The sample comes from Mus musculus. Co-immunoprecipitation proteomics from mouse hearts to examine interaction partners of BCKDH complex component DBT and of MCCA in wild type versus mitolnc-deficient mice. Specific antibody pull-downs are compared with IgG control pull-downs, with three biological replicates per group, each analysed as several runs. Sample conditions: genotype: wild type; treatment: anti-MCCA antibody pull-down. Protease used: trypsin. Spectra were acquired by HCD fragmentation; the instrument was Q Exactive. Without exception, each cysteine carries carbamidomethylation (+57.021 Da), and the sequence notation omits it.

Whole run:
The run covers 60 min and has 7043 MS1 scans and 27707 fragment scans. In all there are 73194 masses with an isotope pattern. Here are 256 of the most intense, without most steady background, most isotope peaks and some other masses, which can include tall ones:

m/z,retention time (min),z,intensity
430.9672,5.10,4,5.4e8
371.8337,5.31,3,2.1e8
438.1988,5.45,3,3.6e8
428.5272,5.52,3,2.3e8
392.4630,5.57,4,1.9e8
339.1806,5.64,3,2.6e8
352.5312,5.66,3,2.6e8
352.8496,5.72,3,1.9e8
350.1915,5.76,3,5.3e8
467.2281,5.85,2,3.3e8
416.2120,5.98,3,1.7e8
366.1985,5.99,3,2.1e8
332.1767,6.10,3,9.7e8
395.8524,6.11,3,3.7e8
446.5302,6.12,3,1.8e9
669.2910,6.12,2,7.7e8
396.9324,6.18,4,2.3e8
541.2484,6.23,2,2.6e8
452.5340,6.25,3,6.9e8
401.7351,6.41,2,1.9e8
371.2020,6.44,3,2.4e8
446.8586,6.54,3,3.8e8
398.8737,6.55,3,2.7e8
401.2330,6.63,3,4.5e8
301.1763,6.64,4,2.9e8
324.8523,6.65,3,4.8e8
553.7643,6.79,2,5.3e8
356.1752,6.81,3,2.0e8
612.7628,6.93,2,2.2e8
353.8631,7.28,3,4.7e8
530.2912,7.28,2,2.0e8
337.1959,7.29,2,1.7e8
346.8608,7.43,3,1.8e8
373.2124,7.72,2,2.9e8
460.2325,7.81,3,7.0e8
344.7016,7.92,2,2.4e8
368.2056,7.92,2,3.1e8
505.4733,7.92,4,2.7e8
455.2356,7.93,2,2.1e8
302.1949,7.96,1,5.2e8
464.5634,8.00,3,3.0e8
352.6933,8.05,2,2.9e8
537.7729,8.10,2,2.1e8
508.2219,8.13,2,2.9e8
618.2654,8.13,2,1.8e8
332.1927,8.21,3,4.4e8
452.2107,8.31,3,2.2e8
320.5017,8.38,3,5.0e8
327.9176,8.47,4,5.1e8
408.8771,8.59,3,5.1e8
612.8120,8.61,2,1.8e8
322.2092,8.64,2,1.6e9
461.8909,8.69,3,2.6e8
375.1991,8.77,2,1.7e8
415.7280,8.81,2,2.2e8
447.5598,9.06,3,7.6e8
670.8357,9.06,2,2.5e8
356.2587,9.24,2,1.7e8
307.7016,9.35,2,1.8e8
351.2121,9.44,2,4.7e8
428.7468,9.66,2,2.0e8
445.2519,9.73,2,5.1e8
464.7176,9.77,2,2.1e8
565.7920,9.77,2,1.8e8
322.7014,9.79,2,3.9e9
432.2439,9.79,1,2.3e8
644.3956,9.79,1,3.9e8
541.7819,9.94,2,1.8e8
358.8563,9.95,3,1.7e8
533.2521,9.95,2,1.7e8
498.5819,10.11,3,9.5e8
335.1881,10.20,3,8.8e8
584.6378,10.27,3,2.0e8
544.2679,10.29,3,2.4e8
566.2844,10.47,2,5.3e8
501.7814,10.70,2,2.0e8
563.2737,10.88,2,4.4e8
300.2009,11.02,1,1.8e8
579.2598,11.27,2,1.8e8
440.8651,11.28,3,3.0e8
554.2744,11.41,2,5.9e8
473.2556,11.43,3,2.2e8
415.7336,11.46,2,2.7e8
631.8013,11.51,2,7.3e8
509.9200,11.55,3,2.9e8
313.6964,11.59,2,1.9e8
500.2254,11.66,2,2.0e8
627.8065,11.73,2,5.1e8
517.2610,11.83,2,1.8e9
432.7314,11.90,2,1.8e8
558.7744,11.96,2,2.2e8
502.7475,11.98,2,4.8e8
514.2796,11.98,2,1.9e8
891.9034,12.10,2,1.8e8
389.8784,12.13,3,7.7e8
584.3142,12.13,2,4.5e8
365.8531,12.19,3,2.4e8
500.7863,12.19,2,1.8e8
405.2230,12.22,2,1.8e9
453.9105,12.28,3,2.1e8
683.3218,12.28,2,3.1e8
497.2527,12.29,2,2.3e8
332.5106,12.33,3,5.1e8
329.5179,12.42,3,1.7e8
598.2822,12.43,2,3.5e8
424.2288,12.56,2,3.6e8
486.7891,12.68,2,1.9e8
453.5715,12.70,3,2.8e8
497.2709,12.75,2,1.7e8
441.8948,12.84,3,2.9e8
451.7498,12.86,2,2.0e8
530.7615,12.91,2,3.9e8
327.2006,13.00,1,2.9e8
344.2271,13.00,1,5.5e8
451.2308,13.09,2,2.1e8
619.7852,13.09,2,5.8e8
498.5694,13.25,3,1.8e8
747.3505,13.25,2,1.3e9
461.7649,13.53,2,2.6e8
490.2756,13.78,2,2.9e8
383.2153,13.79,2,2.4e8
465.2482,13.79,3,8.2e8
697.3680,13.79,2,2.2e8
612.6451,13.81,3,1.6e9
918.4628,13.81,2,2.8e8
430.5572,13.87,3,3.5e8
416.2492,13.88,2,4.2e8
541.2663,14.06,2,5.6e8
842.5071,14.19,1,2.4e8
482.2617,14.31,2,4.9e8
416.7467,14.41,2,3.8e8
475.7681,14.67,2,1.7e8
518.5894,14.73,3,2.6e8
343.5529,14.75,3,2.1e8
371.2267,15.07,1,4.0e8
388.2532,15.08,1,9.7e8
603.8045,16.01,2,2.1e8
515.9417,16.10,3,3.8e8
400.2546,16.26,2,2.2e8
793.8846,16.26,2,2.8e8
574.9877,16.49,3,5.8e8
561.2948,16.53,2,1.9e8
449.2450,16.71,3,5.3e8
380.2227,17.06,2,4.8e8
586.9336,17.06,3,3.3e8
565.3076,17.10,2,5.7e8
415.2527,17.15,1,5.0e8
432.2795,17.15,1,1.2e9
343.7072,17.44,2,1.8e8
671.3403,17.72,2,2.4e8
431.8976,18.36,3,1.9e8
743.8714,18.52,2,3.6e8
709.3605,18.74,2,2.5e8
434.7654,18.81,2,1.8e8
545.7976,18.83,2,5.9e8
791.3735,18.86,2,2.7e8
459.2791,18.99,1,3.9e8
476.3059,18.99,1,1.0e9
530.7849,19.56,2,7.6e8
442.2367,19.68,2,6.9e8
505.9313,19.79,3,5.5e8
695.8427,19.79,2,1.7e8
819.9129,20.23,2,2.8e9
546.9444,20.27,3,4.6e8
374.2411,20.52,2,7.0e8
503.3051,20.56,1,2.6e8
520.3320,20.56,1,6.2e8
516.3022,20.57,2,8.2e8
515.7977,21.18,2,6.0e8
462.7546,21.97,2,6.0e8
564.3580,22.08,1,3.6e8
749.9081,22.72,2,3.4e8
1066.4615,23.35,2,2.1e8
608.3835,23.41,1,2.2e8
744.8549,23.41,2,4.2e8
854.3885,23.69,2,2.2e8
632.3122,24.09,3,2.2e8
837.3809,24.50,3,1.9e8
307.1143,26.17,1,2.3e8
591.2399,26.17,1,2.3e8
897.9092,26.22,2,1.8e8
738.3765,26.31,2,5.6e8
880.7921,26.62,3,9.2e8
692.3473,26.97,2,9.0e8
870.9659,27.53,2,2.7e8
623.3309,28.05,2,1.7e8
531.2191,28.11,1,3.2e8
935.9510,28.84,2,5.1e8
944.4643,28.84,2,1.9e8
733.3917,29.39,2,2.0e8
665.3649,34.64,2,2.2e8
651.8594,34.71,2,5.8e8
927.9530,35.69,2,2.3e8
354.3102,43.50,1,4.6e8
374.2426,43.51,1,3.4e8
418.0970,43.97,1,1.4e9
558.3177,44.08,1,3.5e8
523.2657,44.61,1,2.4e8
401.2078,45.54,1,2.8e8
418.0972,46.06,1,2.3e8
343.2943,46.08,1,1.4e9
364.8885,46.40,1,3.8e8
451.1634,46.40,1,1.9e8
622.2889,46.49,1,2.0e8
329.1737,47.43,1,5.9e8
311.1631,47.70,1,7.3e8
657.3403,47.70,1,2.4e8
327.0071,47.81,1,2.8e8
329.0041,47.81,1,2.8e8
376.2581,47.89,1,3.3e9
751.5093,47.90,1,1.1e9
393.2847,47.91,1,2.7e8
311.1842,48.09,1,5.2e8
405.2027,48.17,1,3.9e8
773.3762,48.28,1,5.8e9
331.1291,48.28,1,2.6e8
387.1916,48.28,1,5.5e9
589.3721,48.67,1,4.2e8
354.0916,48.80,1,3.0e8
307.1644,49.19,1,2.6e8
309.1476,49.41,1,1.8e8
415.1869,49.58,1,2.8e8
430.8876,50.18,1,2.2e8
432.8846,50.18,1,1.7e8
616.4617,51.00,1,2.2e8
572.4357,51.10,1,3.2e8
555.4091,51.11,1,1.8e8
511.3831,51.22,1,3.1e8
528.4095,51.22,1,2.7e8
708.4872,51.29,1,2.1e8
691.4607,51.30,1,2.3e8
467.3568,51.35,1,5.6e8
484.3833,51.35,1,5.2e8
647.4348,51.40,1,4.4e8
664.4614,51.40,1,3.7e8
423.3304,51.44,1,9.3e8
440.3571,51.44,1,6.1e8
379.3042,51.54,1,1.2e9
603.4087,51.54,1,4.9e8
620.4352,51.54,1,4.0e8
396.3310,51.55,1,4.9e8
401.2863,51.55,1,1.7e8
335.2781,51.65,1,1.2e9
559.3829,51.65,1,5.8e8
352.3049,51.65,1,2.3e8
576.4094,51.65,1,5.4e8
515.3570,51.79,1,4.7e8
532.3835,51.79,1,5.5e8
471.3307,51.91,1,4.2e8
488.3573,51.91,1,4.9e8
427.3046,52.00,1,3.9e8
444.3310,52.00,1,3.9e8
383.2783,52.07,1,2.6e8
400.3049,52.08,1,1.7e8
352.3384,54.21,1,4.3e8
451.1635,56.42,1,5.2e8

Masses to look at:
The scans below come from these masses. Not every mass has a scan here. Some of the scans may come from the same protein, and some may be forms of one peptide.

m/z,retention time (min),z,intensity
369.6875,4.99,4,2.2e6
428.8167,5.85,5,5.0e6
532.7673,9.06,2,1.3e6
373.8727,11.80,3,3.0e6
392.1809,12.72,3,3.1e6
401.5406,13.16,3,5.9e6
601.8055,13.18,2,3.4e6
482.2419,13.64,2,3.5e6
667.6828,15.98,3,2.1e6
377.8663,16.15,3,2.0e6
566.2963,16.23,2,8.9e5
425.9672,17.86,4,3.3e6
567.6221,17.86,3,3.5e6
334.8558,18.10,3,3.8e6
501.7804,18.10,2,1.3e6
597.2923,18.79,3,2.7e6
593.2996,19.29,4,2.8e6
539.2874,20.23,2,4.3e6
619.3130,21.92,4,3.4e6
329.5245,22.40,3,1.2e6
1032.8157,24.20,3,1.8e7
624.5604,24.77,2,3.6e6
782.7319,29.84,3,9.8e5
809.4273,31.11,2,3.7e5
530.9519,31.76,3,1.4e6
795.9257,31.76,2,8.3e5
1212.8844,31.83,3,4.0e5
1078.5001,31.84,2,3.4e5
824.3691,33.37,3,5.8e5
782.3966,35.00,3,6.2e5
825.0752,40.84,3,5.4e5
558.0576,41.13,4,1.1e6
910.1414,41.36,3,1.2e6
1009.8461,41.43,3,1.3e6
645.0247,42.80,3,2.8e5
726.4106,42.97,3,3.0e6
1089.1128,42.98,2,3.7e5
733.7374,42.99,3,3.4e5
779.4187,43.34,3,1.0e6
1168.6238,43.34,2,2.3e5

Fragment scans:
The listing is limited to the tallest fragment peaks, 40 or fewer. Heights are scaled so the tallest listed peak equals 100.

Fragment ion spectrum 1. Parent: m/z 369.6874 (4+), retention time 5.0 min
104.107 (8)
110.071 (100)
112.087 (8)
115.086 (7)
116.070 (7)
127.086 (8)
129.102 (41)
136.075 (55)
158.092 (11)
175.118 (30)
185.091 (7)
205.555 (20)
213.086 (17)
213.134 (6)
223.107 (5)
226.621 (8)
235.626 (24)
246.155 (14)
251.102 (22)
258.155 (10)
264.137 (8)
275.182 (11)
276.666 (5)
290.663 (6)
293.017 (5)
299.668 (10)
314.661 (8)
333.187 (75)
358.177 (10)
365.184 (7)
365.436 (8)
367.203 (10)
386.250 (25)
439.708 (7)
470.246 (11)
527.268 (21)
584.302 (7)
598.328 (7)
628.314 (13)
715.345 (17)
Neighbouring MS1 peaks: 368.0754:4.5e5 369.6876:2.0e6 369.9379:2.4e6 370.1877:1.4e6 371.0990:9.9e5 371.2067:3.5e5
Suggested sequence: RTKPDYSTGHSAR - very strong
From: Ryanodine receptor 2 (Ryr2, E9Q401)
Interpreted peaks: 110.071 = H immonium, 112.087 = R-17 immonium, 136.075 = Y immonium, 158.092 = y1-17, 175.118 = y1, 185.091 = internal PD-28, 213.086 = internal PD, 223.107 = internal YS-28, 226.621 = y4-18(2+), 235.626 = y4(2+), 246.155 = y2, 251.102 = internal YS, 258.155 = b2, 264.137 = y5(2+), 290.663 = b5-18(2+), 299.668 = b5(2+), 314.661 = y6(2+), 333.187 = y3, 358.177 = y7(2+), 365.184 = p-18(4+), 365.436 = p-18(4+) iso1, 386.250 = b3, 439.708 = y8(2+), 470.246 = y4, 527.268 = y5, 598.328 = b5, 628.314 = y6, 715.345 = y7

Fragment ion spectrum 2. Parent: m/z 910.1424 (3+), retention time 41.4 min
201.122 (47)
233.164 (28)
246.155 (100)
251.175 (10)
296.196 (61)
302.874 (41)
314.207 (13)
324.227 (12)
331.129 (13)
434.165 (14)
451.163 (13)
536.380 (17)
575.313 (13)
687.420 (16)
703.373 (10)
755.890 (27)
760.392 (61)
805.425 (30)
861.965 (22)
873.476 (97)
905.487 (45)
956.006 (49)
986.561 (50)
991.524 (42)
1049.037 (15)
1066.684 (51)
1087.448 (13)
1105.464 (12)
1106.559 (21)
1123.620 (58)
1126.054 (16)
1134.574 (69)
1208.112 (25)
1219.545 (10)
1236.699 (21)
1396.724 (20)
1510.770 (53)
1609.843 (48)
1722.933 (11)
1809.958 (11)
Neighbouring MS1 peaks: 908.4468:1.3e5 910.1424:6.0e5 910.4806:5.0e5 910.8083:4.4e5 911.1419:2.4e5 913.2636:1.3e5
Suggested sequence: ISLFGNDATSIVNCLHILGQTLDAR - very strong
From: Ryanodine receptor 2 (Ryr2, E9Q401)
Interpreted peaks: 201.122 = b2, 246.155 = y2, 296.196 = b3-18, 314.207 = b3, 434.165 = internal FGND, 575.313 = y5, 703.373 = y6, 755.890 = y13(2+), 760.392 = y7, 805.425 = y14(2+), 861.965 = y15(2+), 873.476 = y8, 905.487 = y16(2+), 956.006 = y17(2+), 986.561 = y9, 991.524 = y18(2+), 1049.037 = y19(2+), 1123.620 = y10, 1126.054 = y21-17(2+), 1134.574 = y21(2+), 1208.112 = y22(2+), 1236.699 = y11, 1396.724 = y12, 1510.770 = y13, 1609.843 = y14, 1722.933 = y15, 1809.958 = y16

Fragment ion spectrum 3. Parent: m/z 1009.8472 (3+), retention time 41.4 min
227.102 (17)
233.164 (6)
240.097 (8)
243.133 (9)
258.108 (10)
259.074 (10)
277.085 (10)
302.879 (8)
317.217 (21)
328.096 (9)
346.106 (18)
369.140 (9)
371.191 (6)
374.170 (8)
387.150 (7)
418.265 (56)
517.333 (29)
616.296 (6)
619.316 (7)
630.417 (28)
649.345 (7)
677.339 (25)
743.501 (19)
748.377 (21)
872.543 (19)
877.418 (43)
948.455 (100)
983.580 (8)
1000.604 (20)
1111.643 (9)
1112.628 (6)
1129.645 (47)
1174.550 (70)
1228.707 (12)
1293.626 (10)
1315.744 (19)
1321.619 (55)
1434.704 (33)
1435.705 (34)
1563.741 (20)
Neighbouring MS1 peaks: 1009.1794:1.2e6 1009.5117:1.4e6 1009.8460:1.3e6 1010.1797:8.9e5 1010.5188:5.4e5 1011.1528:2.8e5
Suggested sequence: Q(deam)FAPIHAEAPEFIEMSVEQEILVTGIK - strong
From: ATP synthase F(1) complex catalytic subunit beta, mitochondrial (Atp5f1b, P56480)
Interpreted peaks: 227.102 = internal PE, 240.097 = internal EQ-18, 243.133 = internal IE, 258.108 = internal EQ, 317.217 = y3, 369.140 = internal EQE-18, 371.191 = internal QEI, 374.170 = internal PEF, 387.150 = internal EQE, 418.265 = y4, 517.333 = y5, 616.296 = internal PEFIE, 619.316 = internal PIHAEA, 630.417 = y6, 677.339 = b6-18, 743.501 = y7, 748.377 = b7-18, 872.543 = y8, 877.418 = b8-18, 948.455 = b9-18, 983.580 = y9-17, 1000.604 = y9, 1111.643 = y10-18, 1129.645 = y10, 1174.550 = b11-18, 1228.707 = y11, 1315.744 = y12, 1321.619 = b12-18, 1434.704 = b13-18, 1435.705 = b13-18 iso1, 1563.741 = b14-18

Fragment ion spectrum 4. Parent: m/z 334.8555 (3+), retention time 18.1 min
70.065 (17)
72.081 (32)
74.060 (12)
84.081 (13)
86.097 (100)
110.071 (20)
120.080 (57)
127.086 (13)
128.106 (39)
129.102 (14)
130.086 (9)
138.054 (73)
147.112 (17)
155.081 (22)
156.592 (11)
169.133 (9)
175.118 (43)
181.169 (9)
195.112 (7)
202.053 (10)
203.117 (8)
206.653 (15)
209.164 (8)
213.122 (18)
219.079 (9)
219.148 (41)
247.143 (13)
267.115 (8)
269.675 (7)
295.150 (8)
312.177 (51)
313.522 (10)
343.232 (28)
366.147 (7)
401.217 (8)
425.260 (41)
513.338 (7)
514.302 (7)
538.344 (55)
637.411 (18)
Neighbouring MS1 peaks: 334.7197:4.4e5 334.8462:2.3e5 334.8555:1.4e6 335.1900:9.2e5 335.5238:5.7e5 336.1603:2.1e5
Suggested sequence: AM(ox)FVLLHR - very strong
From: Ryanodine receptor 2 (Ryr2, E9Q401)
Interpreted peaks: 72.081 = V immonium, 86.097 = L/I immonium, 110.071 = H immonium, 120.080 = F immonium, 155.081 = b2-64, 156.592 = y2(2+), 175.118 = y1, 219.079 = b2, 219.148 = internal FV-28, 247.143 = internal FV, 269.675 = y4(2+), 295.150 = y2-17, 312.177 = y2, 313.522 = p-64(3+), 366.147 = b3, 401.217 = b4-64, 425.260 = y3, 514.302 = b5-64, 538.344 = y4, 637.411 = y5

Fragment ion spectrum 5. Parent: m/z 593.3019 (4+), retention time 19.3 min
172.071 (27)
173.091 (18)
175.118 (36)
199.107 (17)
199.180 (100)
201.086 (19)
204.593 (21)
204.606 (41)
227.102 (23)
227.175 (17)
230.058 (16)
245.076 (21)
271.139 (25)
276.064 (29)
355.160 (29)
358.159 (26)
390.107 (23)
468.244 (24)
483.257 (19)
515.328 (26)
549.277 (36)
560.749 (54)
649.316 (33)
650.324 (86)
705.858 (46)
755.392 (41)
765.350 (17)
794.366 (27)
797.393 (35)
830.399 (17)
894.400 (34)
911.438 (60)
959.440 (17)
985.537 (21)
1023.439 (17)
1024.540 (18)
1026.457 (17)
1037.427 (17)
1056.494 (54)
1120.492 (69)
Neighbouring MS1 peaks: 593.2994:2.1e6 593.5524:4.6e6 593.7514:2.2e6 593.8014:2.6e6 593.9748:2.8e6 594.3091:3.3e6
Suggested sequence: LIEDLAKPGAELPEEDEAM(ox)KR - strong
From: Ryanodine receptor 2 (Ryr2, E9Q401)
Interpreted peaks: 175.118 = y1, 199.180 = a2, 227.175 = b2, 355.160 = internal PGAE, 358.159 = internal IED, 468.244 = internal PGAEL, 560.749 = y9(2+), 650.324 = y5, 765.350 = y6, 794.366 = y14(2+), 830.399 = y7-64, 894.400 = y7, 959.440 = y8-64, 1023.439 = y8, 1056.494 = y9-64, 1120.492 = y9
Probable co-eluting peptide: CDNFTTSWR (2+), giving 276.064 = b2, 390.107 = b3, 549.277 = y4, 797.393 = y6, 911.438 = y7, 1026.457 = y8

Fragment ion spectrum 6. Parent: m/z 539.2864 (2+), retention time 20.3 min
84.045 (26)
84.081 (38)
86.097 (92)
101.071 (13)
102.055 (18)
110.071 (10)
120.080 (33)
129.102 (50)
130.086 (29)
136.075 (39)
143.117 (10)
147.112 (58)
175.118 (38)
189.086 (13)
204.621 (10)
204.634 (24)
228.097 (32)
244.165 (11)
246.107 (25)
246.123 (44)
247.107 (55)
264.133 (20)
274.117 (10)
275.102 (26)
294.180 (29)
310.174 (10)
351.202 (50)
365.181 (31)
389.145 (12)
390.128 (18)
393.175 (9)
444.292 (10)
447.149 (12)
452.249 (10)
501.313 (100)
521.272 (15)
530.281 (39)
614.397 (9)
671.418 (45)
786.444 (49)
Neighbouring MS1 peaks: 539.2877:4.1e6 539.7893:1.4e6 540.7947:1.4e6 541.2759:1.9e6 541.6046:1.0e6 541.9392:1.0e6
Suggested sequence: QYDGIGGLVR - very strong
From: Ryanodine receptor 2 (Ryr2, E9Q401)
Interpreted peaks: 84.045 = Q-17 immonium, 86.097 = L/I immonium, 101.071 = a1, 136.075 = Y immonium, 175.118 = y1, 264.133 = a2, 274.117 = b2-18, 275.102 = b2-17, 389.145 = b3-18, 390.128 = b3-17, 444.292 = y4, 447.149 = b4-17, 501.313 = y5, 530.281 = p-18(2+), 614.397 = y6, 671.418 = y7, 786.444 = y8

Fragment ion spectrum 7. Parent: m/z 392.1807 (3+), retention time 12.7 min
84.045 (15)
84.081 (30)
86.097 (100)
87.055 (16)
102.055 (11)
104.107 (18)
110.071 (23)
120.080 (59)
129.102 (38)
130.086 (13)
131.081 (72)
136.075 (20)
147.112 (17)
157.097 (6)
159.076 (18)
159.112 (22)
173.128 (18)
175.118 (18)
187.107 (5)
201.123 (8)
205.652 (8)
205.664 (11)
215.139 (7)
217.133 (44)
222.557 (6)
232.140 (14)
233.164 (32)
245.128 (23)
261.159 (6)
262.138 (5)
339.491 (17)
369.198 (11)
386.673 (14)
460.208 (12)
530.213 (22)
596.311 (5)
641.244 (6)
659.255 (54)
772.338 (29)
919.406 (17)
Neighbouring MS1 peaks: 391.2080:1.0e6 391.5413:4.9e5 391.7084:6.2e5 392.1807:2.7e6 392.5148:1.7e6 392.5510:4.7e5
Suggested sequence: unidentified

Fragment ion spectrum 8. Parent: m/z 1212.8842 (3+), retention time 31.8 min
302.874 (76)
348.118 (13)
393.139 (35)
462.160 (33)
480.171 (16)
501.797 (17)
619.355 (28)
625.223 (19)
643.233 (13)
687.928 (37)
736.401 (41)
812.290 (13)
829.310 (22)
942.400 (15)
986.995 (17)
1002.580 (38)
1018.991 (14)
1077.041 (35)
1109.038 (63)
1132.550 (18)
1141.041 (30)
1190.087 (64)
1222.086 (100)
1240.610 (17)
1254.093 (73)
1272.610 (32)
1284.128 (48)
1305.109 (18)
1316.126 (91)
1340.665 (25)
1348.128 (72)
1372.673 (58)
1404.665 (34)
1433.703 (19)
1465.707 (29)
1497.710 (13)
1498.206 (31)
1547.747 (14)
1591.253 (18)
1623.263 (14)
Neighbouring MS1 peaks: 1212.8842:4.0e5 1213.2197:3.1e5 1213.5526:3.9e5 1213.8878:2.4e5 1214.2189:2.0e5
Suggested sequence: NDYSYWLSTPEPM(ox)P(ox)M(ox)SM(ox)APISGDNIRPFISR - very weak or NDYSYWLSTPEP(ox)MP(ox)M(ox)SM(ox)APISGDNIRPFISR - very weak
Same sequence; the site is what is uncertain.
From: Collagen alpha-1(IV) chain (Col4a1, P02463), if the peptide is right
Interpreted peaks for the first candidate: 393.139 = b3, 462.160 = b4-18, 480.171 = b4, 501.797 = y8(2+), 619.355 = y5, 625.223 = b5-18, 643.233 = b5, 736.401 = y13(2+), 812.290 = b6-17, 829.310 = b6, 942.400 = b7, 986.995 = y18-64(2+), 1002.580 = y8, 1018.991 = y18(2+), 1109.038 = y20-64(2+), 1141.041 = y20(2+), 1222.086 = y22-64(2+), 1254.093 = y22(2+), 1316.126 = y24-64(2+), 1348.128 = y24(2+), 1372.673 = y25-64(2+), 1404.665 = y25(2+), 1465.707 = y26-64(2+), 1497.710 = y26(2+), 1498.206 = y26(2+) iso1

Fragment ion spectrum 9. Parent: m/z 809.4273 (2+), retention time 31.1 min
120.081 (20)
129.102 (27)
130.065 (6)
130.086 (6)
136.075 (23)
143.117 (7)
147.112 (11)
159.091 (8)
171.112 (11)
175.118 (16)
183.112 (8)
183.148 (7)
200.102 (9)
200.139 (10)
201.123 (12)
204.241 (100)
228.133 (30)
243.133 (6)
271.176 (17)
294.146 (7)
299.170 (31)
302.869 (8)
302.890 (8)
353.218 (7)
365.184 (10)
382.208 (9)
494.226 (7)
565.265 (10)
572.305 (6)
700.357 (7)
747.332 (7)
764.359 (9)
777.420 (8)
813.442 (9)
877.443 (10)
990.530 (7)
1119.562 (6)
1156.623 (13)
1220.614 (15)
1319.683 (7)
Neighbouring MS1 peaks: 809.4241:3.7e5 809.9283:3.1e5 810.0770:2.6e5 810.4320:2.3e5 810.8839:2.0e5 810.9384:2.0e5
Suggested sequence: VAGAVTELIQAAEAM(ox)K - very strong
From: Talin-2 (Tln2, Q71LX4)
Interpreted peaks: 129.102 = y1-18, 130.086 = y1-17, 143.117 = a2, 147.112 = y1, 171.112 = b2, 200.102 = internal AGA, 200.139 = a3, 228.133 = b3, 271.176 = a4, 294.146 = y2, 299.170 = b4, 365.184 = y3, 494.226 = y4, 565.265 = y5, 572.305 = y6-64, 700.357 = y7-64, 747.332 = y7-17, 764.359 = y7, 813.442 = y8-64, 877.443 = y8, 990.530 = y9, 1119.562 = y10, 1156.623 = y11-64, 1220.614 = y11, 1319.683 = y12

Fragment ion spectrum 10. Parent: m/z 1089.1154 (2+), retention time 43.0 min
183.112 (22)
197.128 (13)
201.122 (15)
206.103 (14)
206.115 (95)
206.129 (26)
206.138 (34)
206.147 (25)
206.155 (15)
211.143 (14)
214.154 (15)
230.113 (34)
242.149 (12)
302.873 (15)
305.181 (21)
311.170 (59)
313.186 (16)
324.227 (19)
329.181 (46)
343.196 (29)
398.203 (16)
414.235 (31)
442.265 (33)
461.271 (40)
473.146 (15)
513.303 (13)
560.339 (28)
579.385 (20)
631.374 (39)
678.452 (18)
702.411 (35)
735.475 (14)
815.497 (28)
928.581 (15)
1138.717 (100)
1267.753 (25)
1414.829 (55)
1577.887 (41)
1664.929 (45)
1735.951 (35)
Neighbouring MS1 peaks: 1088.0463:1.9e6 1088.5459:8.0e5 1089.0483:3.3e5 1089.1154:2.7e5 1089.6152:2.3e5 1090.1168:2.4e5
Suggested sequence: VTQLASYFEPLILAAVGVASK - very strong
From: Talin-2 (Tln2, Q71LX4)
Interpreted peaks: 183.112 = b2-18, 201.122 = b2, 211.143 = internal PL, 214.154 = internal QL-28, 230.113 = internal TQ, 242.149 = internal QL, 305.181 = y3, 311.170 = b3-18, 313.186 = internal QLA, 324.227 = internal PLI, 329.181 = b3, 343.196 = internal TQL, 414.235 = internal TQLA, 442.265 = b4, 461.271 = y5, 513.303 = b5, 560.339 = y6, 579.385 = internal PLILAA, 631.374 = y7, 702.411 = y8, 815.497 = y9, 928.581 = y10, 1138.717 = y12, 1267.753 = y13, 1414.829 = y14, 1577.887 = y15, 1664.929 = y16, 1735.951 = y17

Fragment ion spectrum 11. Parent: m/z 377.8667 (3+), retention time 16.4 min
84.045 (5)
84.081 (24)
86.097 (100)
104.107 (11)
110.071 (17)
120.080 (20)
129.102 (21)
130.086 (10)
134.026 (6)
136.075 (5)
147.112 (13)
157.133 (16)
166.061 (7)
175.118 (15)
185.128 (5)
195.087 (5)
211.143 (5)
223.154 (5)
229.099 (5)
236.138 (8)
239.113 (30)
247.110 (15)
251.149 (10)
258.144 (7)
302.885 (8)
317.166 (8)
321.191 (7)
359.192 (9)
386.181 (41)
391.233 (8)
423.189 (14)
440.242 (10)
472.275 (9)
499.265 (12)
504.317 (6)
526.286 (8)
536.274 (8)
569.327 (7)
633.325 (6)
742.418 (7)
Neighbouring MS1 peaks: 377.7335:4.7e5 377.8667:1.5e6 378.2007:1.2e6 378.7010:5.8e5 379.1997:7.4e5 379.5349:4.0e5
Suggested sequence: THFLPLM(ox)EK - very strong
From: Ryanodine receptor 2 (Ryr2, E9Q401)
Interpreted peaks: 84.045 = E-18 immonium, 84.081 = K-17 immonium, 86.097 = L/I immonium, 110.071 = H immonium, 120.080 = F immonium, 129.102 = y1-18, 130.086 = y1-17, 147.112 = y1, 211.143 = internal LP, 239.113 = b2, 258.144 = y2-18, 317.166 = y5(2+), 359.192 = y3-64, 386.181 = b3, 423.189 = y3, 472.275 = y4-64, 499.265 = b4, 536.274 = y4, 569.327 = y5-64, 633.325 = y5

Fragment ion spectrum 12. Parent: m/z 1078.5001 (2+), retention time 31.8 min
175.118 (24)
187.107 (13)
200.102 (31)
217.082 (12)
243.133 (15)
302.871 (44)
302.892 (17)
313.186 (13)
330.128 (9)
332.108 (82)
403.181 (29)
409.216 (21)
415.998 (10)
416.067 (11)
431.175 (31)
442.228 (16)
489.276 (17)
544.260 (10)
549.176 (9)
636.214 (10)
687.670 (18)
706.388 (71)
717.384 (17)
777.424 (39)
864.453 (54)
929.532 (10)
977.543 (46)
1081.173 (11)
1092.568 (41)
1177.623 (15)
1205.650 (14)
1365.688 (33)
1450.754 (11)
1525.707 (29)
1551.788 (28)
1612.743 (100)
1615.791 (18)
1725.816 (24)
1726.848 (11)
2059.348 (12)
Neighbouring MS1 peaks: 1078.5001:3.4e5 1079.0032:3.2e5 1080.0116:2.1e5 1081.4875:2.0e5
Suggested sequence: TDDVISCCLDLSAPSISFR - very strong
From: Ryanodine receptor 2 (Ryr2, E9Q401)
Interpreted peaks: 175.118 = y1, 217.082 = b2, 330.128 = internal DDV, 332.108 = b3, 403.181 = a4, 409.216 = y3, 431.175 = b4, 489.276 = y9(2+), 544.260 = b5, 549.176 = internal CCLD, 706.388 = y6, 777.424 = y7, 864.453 = y8, 977.543 = y9, 1092.568 = y10, 1205.650 = y11, 1365.688 = y12, 1525.707 = y13, 1612.743 = y14, 1725.816 = y15

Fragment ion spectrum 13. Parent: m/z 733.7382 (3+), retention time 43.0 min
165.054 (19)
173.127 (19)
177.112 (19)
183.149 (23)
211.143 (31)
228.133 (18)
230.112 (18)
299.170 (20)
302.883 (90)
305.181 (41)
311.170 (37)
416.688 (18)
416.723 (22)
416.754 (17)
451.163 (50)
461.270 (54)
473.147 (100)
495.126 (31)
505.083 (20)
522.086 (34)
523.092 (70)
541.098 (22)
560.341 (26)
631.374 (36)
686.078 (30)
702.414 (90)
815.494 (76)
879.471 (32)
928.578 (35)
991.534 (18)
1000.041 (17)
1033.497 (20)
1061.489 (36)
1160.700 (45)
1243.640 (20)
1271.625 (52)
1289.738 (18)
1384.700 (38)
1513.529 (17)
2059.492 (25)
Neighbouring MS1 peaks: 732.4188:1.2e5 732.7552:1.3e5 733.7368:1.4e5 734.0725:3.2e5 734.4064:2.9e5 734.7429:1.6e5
Relative to scan 10, the neutral mass is about 21.98 Da heavier. Shared peaks include scan 10's y3, y5, y6, y7, y8, y9 and y10. Shifted by that mass: scan 10's y13 to 1289.738.
Suggested sequence: VTQLASYFEPLILAAVGVASK with a sodium ion in place of a proton (+21.982 Da); the site is not settled - strong
From: Talin-2 (Tln2, Q71LX4)
Interpreted peaks: 173.127 = a2, 183.149 = internal PL-28, 211.143 = internal PL, 228.133 = internal AVG, 230.112 = internal TQ, 299.170 = internal AAVG, 305.181 = y3, 311.170 = b3-18, 461.270 = y5, 560.341 = y6, 631.374 = y7, 702.414 = y8, 815.494 = y9, 879.471 = y17(2+), 928.578 = y10, 991.534 = y19-17(2+), 1000.041 = y19(2+), 1033.497 = a9, 1061.489 = b9, 1271.625 = b11, 1289.738 = y13, 1384.700 = b12

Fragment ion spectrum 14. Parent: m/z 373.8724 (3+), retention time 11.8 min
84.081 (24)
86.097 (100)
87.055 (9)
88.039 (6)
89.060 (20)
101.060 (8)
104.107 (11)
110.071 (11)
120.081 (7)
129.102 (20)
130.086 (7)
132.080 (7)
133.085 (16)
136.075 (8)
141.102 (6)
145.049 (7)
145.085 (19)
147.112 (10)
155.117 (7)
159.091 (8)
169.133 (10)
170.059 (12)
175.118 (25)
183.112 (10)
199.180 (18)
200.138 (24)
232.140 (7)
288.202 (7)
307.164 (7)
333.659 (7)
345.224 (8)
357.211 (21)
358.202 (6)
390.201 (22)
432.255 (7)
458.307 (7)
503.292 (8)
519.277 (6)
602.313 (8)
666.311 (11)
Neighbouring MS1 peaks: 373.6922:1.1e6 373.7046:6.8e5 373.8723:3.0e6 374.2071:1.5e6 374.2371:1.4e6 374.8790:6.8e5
Suggested sequence: NLLLM(ox)DKEK - very strong
From: Ryanodine receptor 2 (Ryr2, E9Q401)
Interpreted peaks: 84.081 = K-17 immonium, 86.097 = L/I immonium, 87.055 = a1, 88.039 = D immonium, 129.102 = y1-18, 130.086 = y1-17, 147.112 = y1, 200.138 = a2, 333.659 = y5(2+), 358.202 = y6-64(2+), 390.201 = y6(2+), 519.277 = y4, 602.313 = y5-64, 666.311 = y5

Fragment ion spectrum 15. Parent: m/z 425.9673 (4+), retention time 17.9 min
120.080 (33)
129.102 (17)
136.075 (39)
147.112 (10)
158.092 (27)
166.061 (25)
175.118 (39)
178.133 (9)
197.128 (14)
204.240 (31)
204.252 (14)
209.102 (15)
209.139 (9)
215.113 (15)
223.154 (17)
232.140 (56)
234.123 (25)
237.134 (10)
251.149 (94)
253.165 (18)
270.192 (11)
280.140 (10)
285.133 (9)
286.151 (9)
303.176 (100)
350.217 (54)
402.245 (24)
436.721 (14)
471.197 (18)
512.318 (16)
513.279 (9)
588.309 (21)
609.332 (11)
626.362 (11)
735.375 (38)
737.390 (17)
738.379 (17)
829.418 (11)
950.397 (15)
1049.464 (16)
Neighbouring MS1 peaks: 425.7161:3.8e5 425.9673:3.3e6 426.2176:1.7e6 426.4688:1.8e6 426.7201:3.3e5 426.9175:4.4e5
Suggested sequence: LHVYSSAAHFADVAGR - very strong
From: Ryanodine receptor 2 (Ryr2, E9Q401)
Interpreted peaks: 120.080 = F immonium, 136.075 = Y immonium, 158.092 = y1-17, 175.118 = y1, 209.102 = internal AH, 209.139 = internal HV-28, 215.113 = y2-17, 223.154 = a2, 232.140 = y2, 237.134 = internal HV, 251.149 = b2, 280.140 = internal AAH, 285.133 = internal HF, 286.151 = y3-17, 303.176 = y3, 350.217 = b3, 402.245 = y4, 436.721 = y8(2+), 471.197 = internal HFAD, 513.279 = b4, 588.309 = y6, 735.375 = y7, 829.418 = b8

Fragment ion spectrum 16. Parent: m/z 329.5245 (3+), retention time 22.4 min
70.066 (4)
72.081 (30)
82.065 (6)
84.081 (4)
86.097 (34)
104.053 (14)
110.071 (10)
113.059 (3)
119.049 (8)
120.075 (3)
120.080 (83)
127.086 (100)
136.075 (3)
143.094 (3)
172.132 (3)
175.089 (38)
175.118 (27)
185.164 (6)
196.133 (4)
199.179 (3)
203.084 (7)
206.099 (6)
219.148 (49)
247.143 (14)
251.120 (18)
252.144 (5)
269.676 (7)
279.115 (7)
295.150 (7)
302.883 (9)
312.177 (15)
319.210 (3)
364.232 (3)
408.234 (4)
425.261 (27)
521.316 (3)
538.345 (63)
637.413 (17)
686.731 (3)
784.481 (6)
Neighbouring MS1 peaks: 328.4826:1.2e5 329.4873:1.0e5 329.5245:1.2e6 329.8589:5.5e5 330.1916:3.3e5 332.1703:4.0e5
Against scan 4, the neutral mass is about 15.99 Da lighter. Recurring here: scan 4's y1, y2, y3, y4, y4(2+) and y5. Moved by the same mass: that scan's b2 to 203.084.
Suggested sequence: AMFVLLHR - very strong
From: Ryanodine receptor 2 (Ryr2, E9Q401)
Interpreted peaks: 72.081 = V immonium, 86.097 = L/I immonium, 104.053 = M immonium, 110.071 = H immonium, 120.080 = F immonium, 175.089 = a2, 175.118 = y1, 203.084 = b2, 219.148 = internal FV-28, 247.143 = internal FV, 251.120 = internal MF-28, 269.676 = y4(2+), 279.115 = internal MF, 295.150 = y2-17, 312.177 = y2, 319.210 = y5(2+), 364.232 = internal LLH, 408.234 = y3-17, 425.261 = y3, 521.316 = y4-17, 538.345 = y4, 637.413 = y5, 784.481 = y6

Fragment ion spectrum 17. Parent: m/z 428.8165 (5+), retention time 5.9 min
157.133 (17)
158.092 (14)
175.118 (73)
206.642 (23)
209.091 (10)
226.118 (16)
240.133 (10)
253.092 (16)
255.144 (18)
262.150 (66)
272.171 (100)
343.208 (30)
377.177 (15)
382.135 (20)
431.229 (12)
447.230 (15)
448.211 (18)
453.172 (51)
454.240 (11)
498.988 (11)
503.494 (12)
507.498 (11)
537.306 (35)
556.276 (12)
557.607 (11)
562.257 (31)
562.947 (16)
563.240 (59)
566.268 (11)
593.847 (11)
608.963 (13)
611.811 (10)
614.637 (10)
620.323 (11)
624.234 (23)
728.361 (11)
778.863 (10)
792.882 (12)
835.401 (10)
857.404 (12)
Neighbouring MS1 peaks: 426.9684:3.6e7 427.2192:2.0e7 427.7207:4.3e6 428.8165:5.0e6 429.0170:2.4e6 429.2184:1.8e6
Suggested sequence: LANKEESEKERPEEQAPR - very strong
From: Ryanodine receptor 2 (Ryr2, E9Q401)
Interpreted peaks: 157.133 = a2, 158.092 = y1-17, 175.118 = y1, 255.144 = y2-17, 272.171 = y2, 343.208 = y3, 454.240 = y4-17, 556.276 = y9(2+), 611.811 = y10-17(2+), 614.637 = y15(3+), 620.323 = y10(2+), 728.361 = y12(2+), 792.882 = y13(2+), 835.401 = b14(2+), 857.404 = y14(2+)

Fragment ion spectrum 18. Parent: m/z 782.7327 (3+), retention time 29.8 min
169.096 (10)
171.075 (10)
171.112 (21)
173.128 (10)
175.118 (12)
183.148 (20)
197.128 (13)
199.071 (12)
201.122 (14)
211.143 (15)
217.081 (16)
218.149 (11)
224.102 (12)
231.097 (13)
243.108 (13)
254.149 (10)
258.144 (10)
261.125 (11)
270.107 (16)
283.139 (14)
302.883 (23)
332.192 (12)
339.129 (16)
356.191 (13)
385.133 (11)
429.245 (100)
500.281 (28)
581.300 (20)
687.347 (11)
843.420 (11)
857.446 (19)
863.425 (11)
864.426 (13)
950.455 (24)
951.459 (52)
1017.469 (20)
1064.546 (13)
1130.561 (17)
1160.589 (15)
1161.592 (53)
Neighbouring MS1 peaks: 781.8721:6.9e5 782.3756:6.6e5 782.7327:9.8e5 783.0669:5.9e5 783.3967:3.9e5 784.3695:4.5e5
Suggested sequence: AVTESINQLIM(ox)LCTQQAPGQK - strong
From: Talin-2 (Tln2, Q71LX4)
Interpreted peaks: 171.112 = b2, 254.149 = b3-18, 258.144 = y2-17, 283.139 = internal PGQ, 332.192 = y3, 356.191 = internal INQ, 429.245 = y4, 500.281 = y5, 843.420 = b8, 857.446 = y8, 864.426 = y15-18(2+), 1017.469 = y9, 1130.561 = y10

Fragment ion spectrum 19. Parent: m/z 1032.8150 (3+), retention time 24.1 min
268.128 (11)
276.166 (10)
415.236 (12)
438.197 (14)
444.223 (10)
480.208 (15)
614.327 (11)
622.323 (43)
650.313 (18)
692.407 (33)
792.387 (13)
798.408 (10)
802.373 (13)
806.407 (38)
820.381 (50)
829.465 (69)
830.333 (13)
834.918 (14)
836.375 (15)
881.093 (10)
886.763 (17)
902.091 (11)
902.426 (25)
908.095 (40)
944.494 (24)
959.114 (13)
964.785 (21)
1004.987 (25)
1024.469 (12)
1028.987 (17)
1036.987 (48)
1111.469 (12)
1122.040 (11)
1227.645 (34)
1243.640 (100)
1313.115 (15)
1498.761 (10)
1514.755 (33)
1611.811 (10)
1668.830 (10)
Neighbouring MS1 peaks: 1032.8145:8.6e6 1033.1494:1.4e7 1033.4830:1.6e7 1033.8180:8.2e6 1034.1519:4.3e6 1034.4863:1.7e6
Suggested sequence: GFP(ox)GPP(ox)GPDGLP(ox)GSM(ox)GPP(ox)GTP(ox)SVDHGFLVTR - very weak
From: Collagen alpha-1(IV) chain (Col4a1, P02463), if the peptide is right
Interpreted peaks: 268.128 = internal P(ox)GP, 276.166 = y2, 415.236 = y7(2+), 438.197 = internal P(ox)GPP(ox)G, 480.208 = internal PP(ox)GPD, 622.323 = y11(2+), 692.407 = y6, 806.407 = y15(2+), 829.465 = y7, 834.918 = y16(2+), 944.494 = y8, 964.785 = y29(3+), 1004.987 = y20-64(2+), 1024.469 = b11, 1036.987 = y20(2+), 1122.040 = y22(2+), 1243.640 = y11, 1313.115 = y26(2+), 1514.755 = y14, 1611.811 = y15, 1668.830 = y16

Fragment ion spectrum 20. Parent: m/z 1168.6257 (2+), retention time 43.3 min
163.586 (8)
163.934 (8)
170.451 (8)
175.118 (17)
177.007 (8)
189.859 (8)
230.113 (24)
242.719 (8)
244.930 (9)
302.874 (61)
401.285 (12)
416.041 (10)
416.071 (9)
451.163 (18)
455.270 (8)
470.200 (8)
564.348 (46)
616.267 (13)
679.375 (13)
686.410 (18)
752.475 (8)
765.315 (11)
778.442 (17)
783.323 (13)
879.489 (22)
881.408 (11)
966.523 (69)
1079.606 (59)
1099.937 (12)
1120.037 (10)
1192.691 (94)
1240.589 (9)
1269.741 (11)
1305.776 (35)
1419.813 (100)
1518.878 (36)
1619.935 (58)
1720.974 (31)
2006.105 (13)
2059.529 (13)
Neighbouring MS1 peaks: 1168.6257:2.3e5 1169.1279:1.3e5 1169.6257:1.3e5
Suggested sequence: TQTGNNTTVNIIISTVDYLLR - very strong
From: Ryanodine receptor 2 (Ryr2, E9Q401)
Interpreted peaks: 175.118 = y1, 230.113 = b2, 401.285 = y3, 564.348 = y4, 616.267 = b6, 679.375 = y5, 778.442 = y6, 879.489 = y7, 966.523 = y8, 1079.606 = y9, 1192.691 = y10, 1305.776 = y11, 1419.813 = y12, 1518.878 = y13, 1619.935 = y14, 1720.974 = y15, 2006.105 = y18

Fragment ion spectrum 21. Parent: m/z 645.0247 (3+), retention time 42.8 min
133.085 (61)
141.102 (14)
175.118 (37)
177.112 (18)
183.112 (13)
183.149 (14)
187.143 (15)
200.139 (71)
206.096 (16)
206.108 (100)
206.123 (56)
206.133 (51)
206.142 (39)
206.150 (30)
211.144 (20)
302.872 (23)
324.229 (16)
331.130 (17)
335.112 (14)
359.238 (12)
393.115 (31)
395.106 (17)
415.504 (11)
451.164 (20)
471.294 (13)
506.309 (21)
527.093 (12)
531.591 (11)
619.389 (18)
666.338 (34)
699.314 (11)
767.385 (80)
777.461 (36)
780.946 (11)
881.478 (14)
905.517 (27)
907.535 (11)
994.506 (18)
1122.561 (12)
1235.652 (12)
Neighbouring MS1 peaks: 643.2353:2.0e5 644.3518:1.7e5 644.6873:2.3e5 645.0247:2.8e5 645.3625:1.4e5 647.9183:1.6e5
Suggested sequence: M(ox)GFFSLLTIQSALFALR isolated at M+2 - strong
From: Ryanodine receptor 2 (Ryr2, E9Q401)
Interpreted peaks: 175.118 = y1, 359.238 = y3, 506.309 = y4, 619.389 = y5, 699.314 = b6, 777.461 = y7, 905.517 = y8

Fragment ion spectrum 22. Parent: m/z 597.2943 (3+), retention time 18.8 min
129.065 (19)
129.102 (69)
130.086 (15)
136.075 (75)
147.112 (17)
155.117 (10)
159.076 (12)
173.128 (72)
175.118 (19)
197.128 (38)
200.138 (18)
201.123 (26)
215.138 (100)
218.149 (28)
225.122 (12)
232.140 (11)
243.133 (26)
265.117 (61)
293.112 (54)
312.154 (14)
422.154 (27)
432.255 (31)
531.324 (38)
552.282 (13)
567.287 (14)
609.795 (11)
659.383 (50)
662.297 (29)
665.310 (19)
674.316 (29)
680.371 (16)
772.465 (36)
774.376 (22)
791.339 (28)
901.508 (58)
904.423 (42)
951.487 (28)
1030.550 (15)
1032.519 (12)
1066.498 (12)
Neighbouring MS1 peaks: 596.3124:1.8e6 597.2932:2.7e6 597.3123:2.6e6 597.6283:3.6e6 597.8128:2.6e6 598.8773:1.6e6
Suggested sequence: EISIEDAKLEGEEEAK - very strong
From: Ryanodine receptor 2 (Ryr2, E9Q401)
Interpreted peaks: 129.102 = y1-18, 130.086 = y1-17, 147.112 = y1, 200.138 = y2-18, 201.123 = y2-17, 215.138 = a2, 218.149 = y2, 225.122 = b2-18, 243.133 = b2, 312.154 = b3-18, 552.282 = y10(2+), 609.795 = y11(2+), 662.297 = y6, 665.310 = y12-18(2+), 674.316 = y12(2+), 774.376 = y14(2+), 791.339 = y7, 904.423 = y8, 1032.519 = y9

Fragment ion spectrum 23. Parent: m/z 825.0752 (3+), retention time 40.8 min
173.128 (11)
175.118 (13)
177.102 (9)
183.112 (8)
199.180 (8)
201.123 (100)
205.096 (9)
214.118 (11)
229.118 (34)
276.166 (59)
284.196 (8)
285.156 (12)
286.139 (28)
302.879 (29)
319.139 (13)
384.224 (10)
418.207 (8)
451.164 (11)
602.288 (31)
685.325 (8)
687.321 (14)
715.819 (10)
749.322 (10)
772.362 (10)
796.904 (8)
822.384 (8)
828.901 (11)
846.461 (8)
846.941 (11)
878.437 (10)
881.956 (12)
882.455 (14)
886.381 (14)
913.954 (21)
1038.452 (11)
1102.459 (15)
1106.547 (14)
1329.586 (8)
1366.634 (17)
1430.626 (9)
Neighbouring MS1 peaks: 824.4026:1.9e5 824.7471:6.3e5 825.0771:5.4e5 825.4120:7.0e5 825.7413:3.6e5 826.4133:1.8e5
Suggested sequence: DIGFNVAVLLTNLSEHM(ox)PNDTR isolated at M+1 - strong or DIGFN(deam)VAVLLTNLSEHM(ox)PNDTR - very weak
The extra dalton could be deamidation or an isotope peak.
From: Ryanodine receptor 2 (Ryr2, E9Q401)
Interpreted peaks for the first candidate: 175.118 = y1, 177.102 = internal GF-28, 201.123 = a2, 205.096 = internal GF, 214.118 = internal NV, 229.118 = b2, 276.166 = y2, 284.196 = internal AVL, 285.156 = internal NVA, 286.139 = b3, 319.139 = internal GFN, 384.224 = internal NVAV, 418.207 = internal GFNV, 602.288 = y5, 685.325 = y6-64, 715.819 = y12(2+), 749.322 = y6, 772.362 = y13(2+), 796.904 = y14-64(2+), 822.384 = y7-64, 828.901 = y14(2+), 878.437 = y15(2+), 881.956 = y16-64(2+), 882.455 = y16-64(2+) iso1, 886.381 = y7, 913.954 = y16(2+), 1038.452 = y9-64, 1102.459 = y9, 1329.586 = y11, 1366.634 = y12-64, 1430.626 = y12

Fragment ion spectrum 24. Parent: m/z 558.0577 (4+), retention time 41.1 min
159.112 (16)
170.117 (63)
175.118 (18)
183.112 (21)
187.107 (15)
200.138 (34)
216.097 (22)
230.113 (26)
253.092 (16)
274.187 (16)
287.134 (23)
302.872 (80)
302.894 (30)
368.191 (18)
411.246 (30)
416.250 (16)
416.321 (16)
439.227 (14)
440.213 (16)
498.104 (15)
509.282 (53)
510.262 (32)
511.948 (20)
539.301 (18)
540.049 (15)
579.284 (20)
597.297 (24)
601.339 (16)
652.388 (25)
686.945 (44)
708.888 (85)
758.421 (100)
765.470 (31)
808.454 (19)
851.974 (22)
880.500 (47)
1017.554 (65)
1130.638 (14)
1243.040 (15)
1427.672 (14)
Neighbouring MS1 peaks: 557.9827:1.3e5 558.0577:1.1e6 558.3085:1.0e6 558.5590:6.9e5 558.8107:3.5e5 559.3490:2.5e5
Suggested sequence: QVSAAASVVSQALHDLLQHVR - very strong
From: Talin-2 (Tln2, Q71LX4)
Interpreted peaks: 159.112 = internal VS-28, 175.118 = y1, 187.107 = internal VS, 200.138 = a2, 216.097 = internal SQ, 230.113 = internal SAA, 253.092 = internal HD, 274.187 = y2, 287.134 = internal SQA, 368.191 = b4-18, 411.246 = y3, 439.227 = b5-18, 440.213 = b5-17, 509.282 = y8(2+), 510.262 = b6-18, 539.301 = y4, 597.297 = b7-18, 601.339 = y10(2+), 652.388 = y5, 708.888 = y12(2+), 758.421 = y13(2+), 765.470 = y6, 880.500 = y7, 1017.554 = y8, 1130.638 = y9

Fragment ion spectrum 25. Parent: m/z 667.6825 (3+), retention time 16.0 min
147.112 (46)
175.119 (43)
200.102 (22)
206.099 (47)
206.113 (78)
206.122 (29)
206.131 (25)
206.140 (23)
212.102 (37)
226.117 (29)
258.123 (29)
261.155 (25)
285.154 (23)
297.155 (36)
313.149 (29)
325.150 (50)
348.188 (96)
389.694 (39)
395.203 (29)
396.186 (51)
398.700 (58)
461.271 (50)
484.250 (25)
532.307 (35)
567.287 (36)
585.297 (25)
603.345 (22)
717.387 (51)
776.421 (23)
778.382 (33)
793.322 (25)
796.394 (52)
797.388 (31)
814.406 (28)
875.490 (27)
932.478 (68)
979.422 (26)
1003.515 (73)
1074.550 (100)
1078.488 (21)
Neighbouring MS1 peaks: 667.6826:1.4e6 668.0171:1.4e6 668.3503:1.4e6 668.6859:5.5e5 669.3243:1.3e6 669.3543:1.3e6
Suggested sequence: QAAAAATQTIAASQNAAISNK - very strong
From: Talin-2 (Tln2, Q71LX4)
Interpreted peaks: 147.112 = y1, 200.102 = b2, 261.155 = y2, 285.154 = internal AAAA, 325.150 = b4-17, 348.188 = y3, 395.203 = b5-18, 396.186 = b5-17, 461.271 = y4, 484.250 = b6, 532.307 = y5, 567.287 = b7-18, 585.297 = b7, 603.345 = y6, 717.387 = y7, 796.394 = b9-18, 814.406 = b9, 932.478 = y9, 1003.515 = y10, 1074.550 = y11

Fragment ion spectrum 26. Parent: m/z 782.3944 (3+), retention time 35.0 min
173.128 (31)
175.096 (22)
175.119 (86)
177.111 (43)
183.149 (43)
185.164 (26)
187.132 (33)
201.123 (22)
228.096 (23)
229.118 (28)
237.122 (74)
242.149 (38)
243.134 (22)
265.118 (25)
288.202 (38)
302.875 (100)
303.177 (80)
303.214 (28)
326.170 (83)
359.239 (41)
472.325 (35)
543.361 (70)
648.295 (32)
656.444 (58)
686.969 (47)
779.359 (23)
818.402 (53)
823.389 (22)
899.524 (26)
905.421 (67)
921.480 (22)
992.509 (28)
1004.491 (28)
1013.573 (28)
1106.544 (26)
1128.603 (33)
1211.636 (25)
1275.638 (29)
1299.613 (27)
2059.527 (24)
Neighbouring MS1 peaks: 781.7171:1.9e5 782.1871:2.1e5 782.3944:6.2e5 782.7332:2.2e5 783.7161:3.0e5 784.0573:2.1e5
Suggested sequence: GSTPLDVAAASVM(ox)DNNELALALR isolated at M+1 - strong
From: Ryanodine receptor 2 (Ryr2, E9Q401)
Interpreted peaks: 175.119 = y1, 228.096 = b3-18, 242.149 = internal VAA, 288.202 = y2, 326.170 = internal PLD, 359.239 = y3, 472.325 = y4, 543.361 = y5, 656.444 = y6, 899.524 = y8, 992.509 = y19-18(2+), 1013.573 = y9, 1128.603 = y10, 1211.636 = y11-64, 1275.638 = y11

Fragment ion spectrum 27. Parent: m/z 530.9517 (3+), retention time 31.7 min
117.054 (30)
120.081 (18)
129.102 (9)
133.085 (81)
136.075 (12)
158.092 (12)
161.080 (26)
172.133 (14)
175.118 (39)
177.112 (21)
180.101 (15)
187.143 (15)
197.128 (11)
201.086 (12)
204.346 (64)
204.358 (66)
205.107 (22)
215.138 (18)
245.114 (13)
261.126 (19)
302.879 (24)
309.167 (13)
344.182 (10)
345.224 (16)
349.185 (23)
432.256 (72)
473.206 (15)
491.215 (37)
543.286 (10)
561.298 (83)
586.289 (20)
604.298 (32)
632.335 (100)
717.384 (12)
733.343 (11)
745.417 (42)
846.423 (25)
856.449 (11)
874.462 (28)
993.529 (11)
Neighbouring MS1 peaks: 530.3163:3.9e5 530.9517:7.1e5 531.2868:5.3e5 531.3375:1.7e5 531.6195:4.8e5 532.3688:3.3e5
Suggested sequence: LM(ox)TEIIELAESGIR - very strong
From: Ryanodine receptor 2 (Ryr2, E9Q401)
Interpreted peaks: 158.092 = y1-17, 175.118 = y1, 197.128 = b2-64, 201.086 = internal AE, 261.126 = b2, 344.182 = internal TEI, 345.224 = y3, 432.256 = y4, 473.206 = b4-18, 491.215 = b4, 543.286 = y5-18, 561.298 = y5, 586.289 = b5-18, 604.298 = b5, 632.335 = y6, 717.384 = b6, 745.417 = y7, 846.423 = b7, 856.449 = y8-18, 874.462 = y8

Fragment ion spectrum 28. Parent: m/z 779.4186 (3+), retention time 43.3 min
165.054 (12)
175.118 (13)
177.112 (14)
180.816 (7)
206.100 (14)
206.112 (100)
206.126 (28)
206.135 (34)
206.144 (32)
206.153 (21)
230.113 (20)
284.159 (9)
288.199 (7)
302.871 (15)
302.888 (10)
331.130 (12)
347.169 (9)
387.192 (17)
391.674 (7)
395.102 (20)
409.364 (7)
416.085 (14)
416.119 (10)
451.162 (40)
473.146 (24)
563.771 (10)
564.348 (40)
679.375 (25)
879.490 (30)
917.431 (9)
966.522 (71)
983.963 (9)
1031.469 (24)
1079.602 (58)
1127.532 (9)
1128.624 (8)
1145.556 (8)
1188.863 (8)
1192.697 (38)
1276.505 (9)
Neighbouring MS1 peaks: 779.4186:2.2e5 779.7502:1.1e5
Same neutral mass as scan 20, in a different charge state and at about the same time. The peaks in common include scan 20's b2, y1, y4, y5, y7, y8, y9 and y10.
Suggested sequence: TQTGNNTTVNIIISTVDYLLR - very strong
From: Ryanodine receptor 2 (Ryr2, E9Q401)
Interpreted peaks: 175.118 = y1, 230.113 = b2, 288.199 = y2, 564.348 = y4, 679.375 = y5, 879.490 = y7, 917.431 = b9, 966.522 = y8, 1031.469 = b10, 1079.602 = y9, 1127.532 = b11-17, 1192.697 = y10

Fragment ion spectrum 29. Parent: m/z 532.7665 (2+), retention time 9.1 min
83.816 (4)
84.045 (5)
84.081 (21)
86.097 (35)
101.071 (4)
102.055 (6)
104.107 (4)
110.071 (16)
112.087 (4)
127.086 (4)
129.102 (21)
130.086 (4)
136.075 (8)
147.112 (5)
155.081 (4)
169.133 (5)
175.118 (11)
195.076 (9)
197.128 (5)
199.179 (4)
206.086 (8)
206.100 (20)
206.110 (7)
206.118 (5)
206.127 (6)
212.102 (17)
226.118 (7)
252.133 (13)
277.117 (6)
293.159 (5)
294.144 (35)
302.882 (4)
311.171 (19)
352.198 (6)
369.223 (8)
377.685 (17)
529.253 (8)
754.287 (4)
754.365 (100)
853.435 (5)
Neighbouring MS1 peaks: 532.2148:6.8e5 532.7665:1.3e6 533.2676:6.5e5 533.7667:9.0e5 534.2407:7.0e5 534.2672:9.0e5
Suggested sequence: NPVPQCPPR - very strong
From: Ryanodine receptor 2 (Ryr2, E9Q401)
Interpreted peaks: 84.045 = Q-17 immonium, 101.071 = Q immonium, 112.087 = R-17 immonium, 169.133 = internal PV-28, 175.118 = y1, 195.076 = b2-17, 197.128 = internal PV, 212.102 = b2, 226.118 = internal PQ, 293.159 = b3-18, 294.144 = b3-17, 311.171 = b3, 352.198 = y3-17, 369.223 = y3, 377.685 = y6(2+), 529.253 = y4, 754.365 = y6, 853.435 = y7

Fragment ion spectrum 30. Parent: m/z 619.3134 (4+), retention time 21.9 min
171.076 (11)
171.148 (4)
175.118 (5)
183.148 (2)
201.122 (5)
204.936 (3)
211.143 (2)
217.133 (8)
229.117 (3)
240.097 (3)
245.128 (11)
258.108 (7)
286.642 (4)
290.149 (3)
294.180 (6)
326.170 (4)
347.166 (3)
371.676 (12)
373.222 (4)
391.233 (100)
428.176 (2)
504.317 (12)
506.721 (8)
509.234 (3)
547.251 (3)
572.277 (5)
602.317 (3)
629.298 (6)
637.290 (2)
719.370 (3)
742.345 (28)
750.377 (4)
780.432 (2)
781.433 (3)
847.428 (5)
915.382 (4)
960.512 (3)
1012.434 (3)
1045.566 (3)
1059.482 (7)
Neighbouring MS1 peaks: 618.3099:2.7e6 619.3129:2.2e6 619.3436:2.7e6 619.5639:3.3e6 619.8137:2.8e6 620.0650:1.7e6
Suggested sequence: VVPLP(ox)GPP(ox)GAAGLP(ox)GSP(ox)GFP(ox)GPQGDR - very weak
From: Collagen alpha-1(IV) chain (Col4a1, P02463), if the peptide is right
Interpreted peaks: 171.148 = a2, 175.118 = y1, 240.097 = internal P(ox)GS-18, 258.108 = internal P(ox)GS, 286.642 = y5(2+), 347.166 = y3, 371.676 = y7(2+), 428.176 = internal P(ox)GSP(ox)G, 504.317 = b5-18, 509.234 = internal P(ox)GPP(ox)GA, 572.277 = y5, 629.298 = y6, 742.345 = y7, 1045.566 = b12, 1059.482 = y10

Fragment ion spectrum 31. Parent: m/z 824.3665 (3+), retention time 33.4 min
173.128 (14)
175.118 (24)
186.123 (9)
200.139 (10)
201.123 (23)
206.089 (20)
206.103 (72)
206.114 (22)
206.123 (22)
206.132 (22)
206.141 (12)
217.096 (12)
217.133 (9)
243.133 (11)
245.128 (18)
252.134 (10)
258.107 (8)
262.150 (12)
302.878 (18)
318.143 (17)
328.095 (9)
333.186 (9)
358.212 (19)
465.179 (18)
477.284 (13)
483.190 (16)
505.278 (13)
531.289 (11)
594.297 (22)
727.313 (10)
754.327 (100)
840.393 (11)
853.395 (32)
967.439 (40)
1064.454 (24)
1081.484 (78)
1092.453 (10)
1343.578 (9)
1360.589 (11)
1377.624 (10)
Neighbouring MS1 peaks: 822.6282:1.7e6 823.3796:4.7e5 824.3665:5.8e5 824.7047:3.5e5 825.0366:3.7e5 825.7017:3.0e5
Suggested sequence: none found

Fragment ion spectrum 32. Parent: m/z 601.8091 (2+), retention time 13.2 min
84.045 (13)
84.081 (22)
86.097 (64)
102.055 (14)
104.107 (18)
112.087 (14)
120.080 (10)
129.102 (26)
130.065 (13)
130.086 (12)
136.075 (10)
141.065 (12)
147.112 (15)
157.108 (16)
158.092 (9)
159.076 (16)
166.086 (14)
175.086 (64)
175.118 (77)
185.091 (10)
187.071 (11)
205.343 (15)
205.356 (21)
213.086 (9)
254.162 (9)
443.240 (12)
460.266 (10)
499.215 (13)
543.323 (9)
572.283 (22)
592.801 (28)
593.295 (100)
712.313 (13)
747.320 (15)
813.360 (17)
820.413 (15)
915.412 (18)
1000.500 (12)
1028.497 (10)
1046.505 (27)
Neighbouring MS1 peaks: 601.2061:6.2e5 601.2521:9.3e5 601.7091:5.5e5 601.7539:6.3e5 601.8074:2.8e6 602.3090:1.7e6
Suggested sequence: RPECFGPALR - very strong
From: Ryanodine receptor 2 (Ryr2, E9Q401) (or a close relative)
Interpreted peaks: 84.045 = E-18 immonium, 86.097 = L/I immonium, 102.055 = E immonium, 112.087 = R-17 immonium, 120.080 = F immonium, 157.108 = y1-18, 158.092 = y1-17, 175.118 = y1, 254.162 = b2, 592.801 = p-18(2+), 593.295 = p-17(2+), 747.320 = b6, 820.413 = y7, 915.412 = b8, 1000.500 = a9, 1028.497 = b9, 1046.505 = y9

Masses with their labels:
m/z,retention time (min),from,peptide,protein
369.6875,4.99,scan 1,RTKPDYSTGHSAR,Ryr2
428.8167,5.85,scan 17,LANKEESEKERPEEQAPR,Ryr2
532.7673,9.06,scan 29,NPVPQCPPR,Ryr2
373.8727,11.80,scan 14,NLLLM(ox)DKEK,Ryr2
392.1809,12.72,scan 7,unknown,-
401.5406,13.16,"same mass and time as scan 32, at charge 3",RPECFGPALR,Ryr2 (or a close relative)
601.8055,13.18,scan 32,RPECFGPALR,Ryr2 (or a close relative)
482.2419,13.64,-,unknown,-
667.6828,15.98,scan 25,QAAAAATQTIAASQNAAISNK,Tln2
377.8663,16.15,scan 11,THFLPLM(ox)EK,Ryr2
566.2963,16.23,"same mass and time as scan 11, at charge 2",THFLPLM(ox)EK,Ryr2
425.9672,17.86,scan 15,LHVYSSAAHFADVAGR,Ryr2
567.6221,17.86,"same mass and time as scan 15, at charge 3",LHVYSSAAHFADVAGR,Ryr2
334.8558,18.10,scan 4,AM(ox)FVLLHR,Ryr2
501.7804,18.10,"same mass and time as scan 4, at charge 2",AM(ox)FVLLHR,Ryr2
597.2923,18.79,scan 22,EISIEDAKLEGEEEAK,Ryr2
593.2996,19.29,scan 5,LIEDLAKPGAELPEEDEAM(ox)KR,Ryr2
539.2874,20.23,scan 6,QYDGIGGLVR,Ryr2
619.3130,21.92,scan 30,VVPLP(ox)GPP(ox)GAAGLP(ox)GSP(ox)GFP(ox)GPQGDR (only a guess),"Col4a1, if the peptide is right"
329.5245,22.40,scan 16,AMFVLLHR,Ryr2
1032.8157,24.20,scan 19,GFP(ox)GPP(ox)GPDGLP(ox)GSM(ox)GPP(ox)GTP(ox)SVDHGFLVTR (only a guess),"Col4a1, if the peptide is right"
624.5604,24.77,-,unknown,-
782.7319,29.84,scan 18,AVTESINQLIM(ox)LCTQQAPGQK,Tln2
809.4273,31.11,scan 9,VAGAVTELIQAAEAM(ox)K,Tln2
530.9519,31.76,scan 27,LM(ox)TEIIELAESGIR,Ryr2
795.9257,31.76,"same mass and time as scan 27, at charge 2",LM(ox)TEIIELAESGIR,Ryr2
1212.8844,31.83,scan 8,NDYSYWLSTPEPM(ox)P(ox)M(ox)SM(ox)APISGDNIRPFISR (only a guess),"Col4a1, if the peptide is right"
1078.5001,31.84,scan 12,TDDVISCCLDLSAPSISFR,Ryr2
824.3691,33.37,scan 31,unknown,-
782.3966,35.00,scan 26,GSTPLDVAAASVM(ox)DNNELALALR isolated at M+1,Ryr2
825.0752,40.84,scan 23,DIGFNVAVLLTNLSEHM(ox)PNDTR isolated at M+1,Ryr2
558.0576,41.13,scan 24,QVSAAASVVSQALHDLLQHVR,Tln2
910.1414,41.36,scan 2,ISLFGNDATSIVNCLHILGQTLDAR,Ryr2
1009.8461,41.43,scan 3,Q(deam)FAPIHAEAPEFIEMSVEQEILVTGIK,Atp5f1b
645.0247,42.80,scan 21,M(ox)GFFSLLTIQSALFALR isolated at M+2,Ryr2
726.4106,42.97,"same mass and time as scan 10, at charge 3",VTQLASYFEPLILAAVGVASK,Tln2
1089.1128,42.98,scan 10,VTQLASYFEPLILAAVGVASK,Tln2
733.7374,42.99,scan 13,VTQLASYFEPLILAAVGVASK + a sodium ion in place of a proton (+21.982 Da) (site open),Tln2
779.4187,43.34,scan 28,TQTGNNTTVNIIISTVDYLLR,Ryr2
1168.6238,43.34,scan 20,TQTGNNTTVNIIISTVDYLLR,Ryr2

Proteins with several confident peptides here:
- Scans 1, 2, 4, 5, 6, 11, 12, 14, 15, 16, 17, 20, 21, 22, 23, 26, 27, 28, 29 and 32: 18 peptides of Ryanodine receptor 2 (Ryr2, E9Q401). These scans cover residues 313-321, 505-520, 751-769, 1392-1404, 1578-1586, 1868-1883, 2082-2099, 2235-2257, 2326-2335, 3018-3042, 3213-3226, 3316-3324, 3639-3659, 3859-3879, 4092-4113 and 4214-4248 of its 4966 residues. 1 of the peptides could also come from a close relative.
- Scans 9, 10, 13, 18, 24 and 25: 5 peptides of Talin-2 (Tln2, Q71LX4). These scans cover residues 770-790, 927-947, 1344-1364, 1734-1754 and 2188-2203 of its 2375 residues.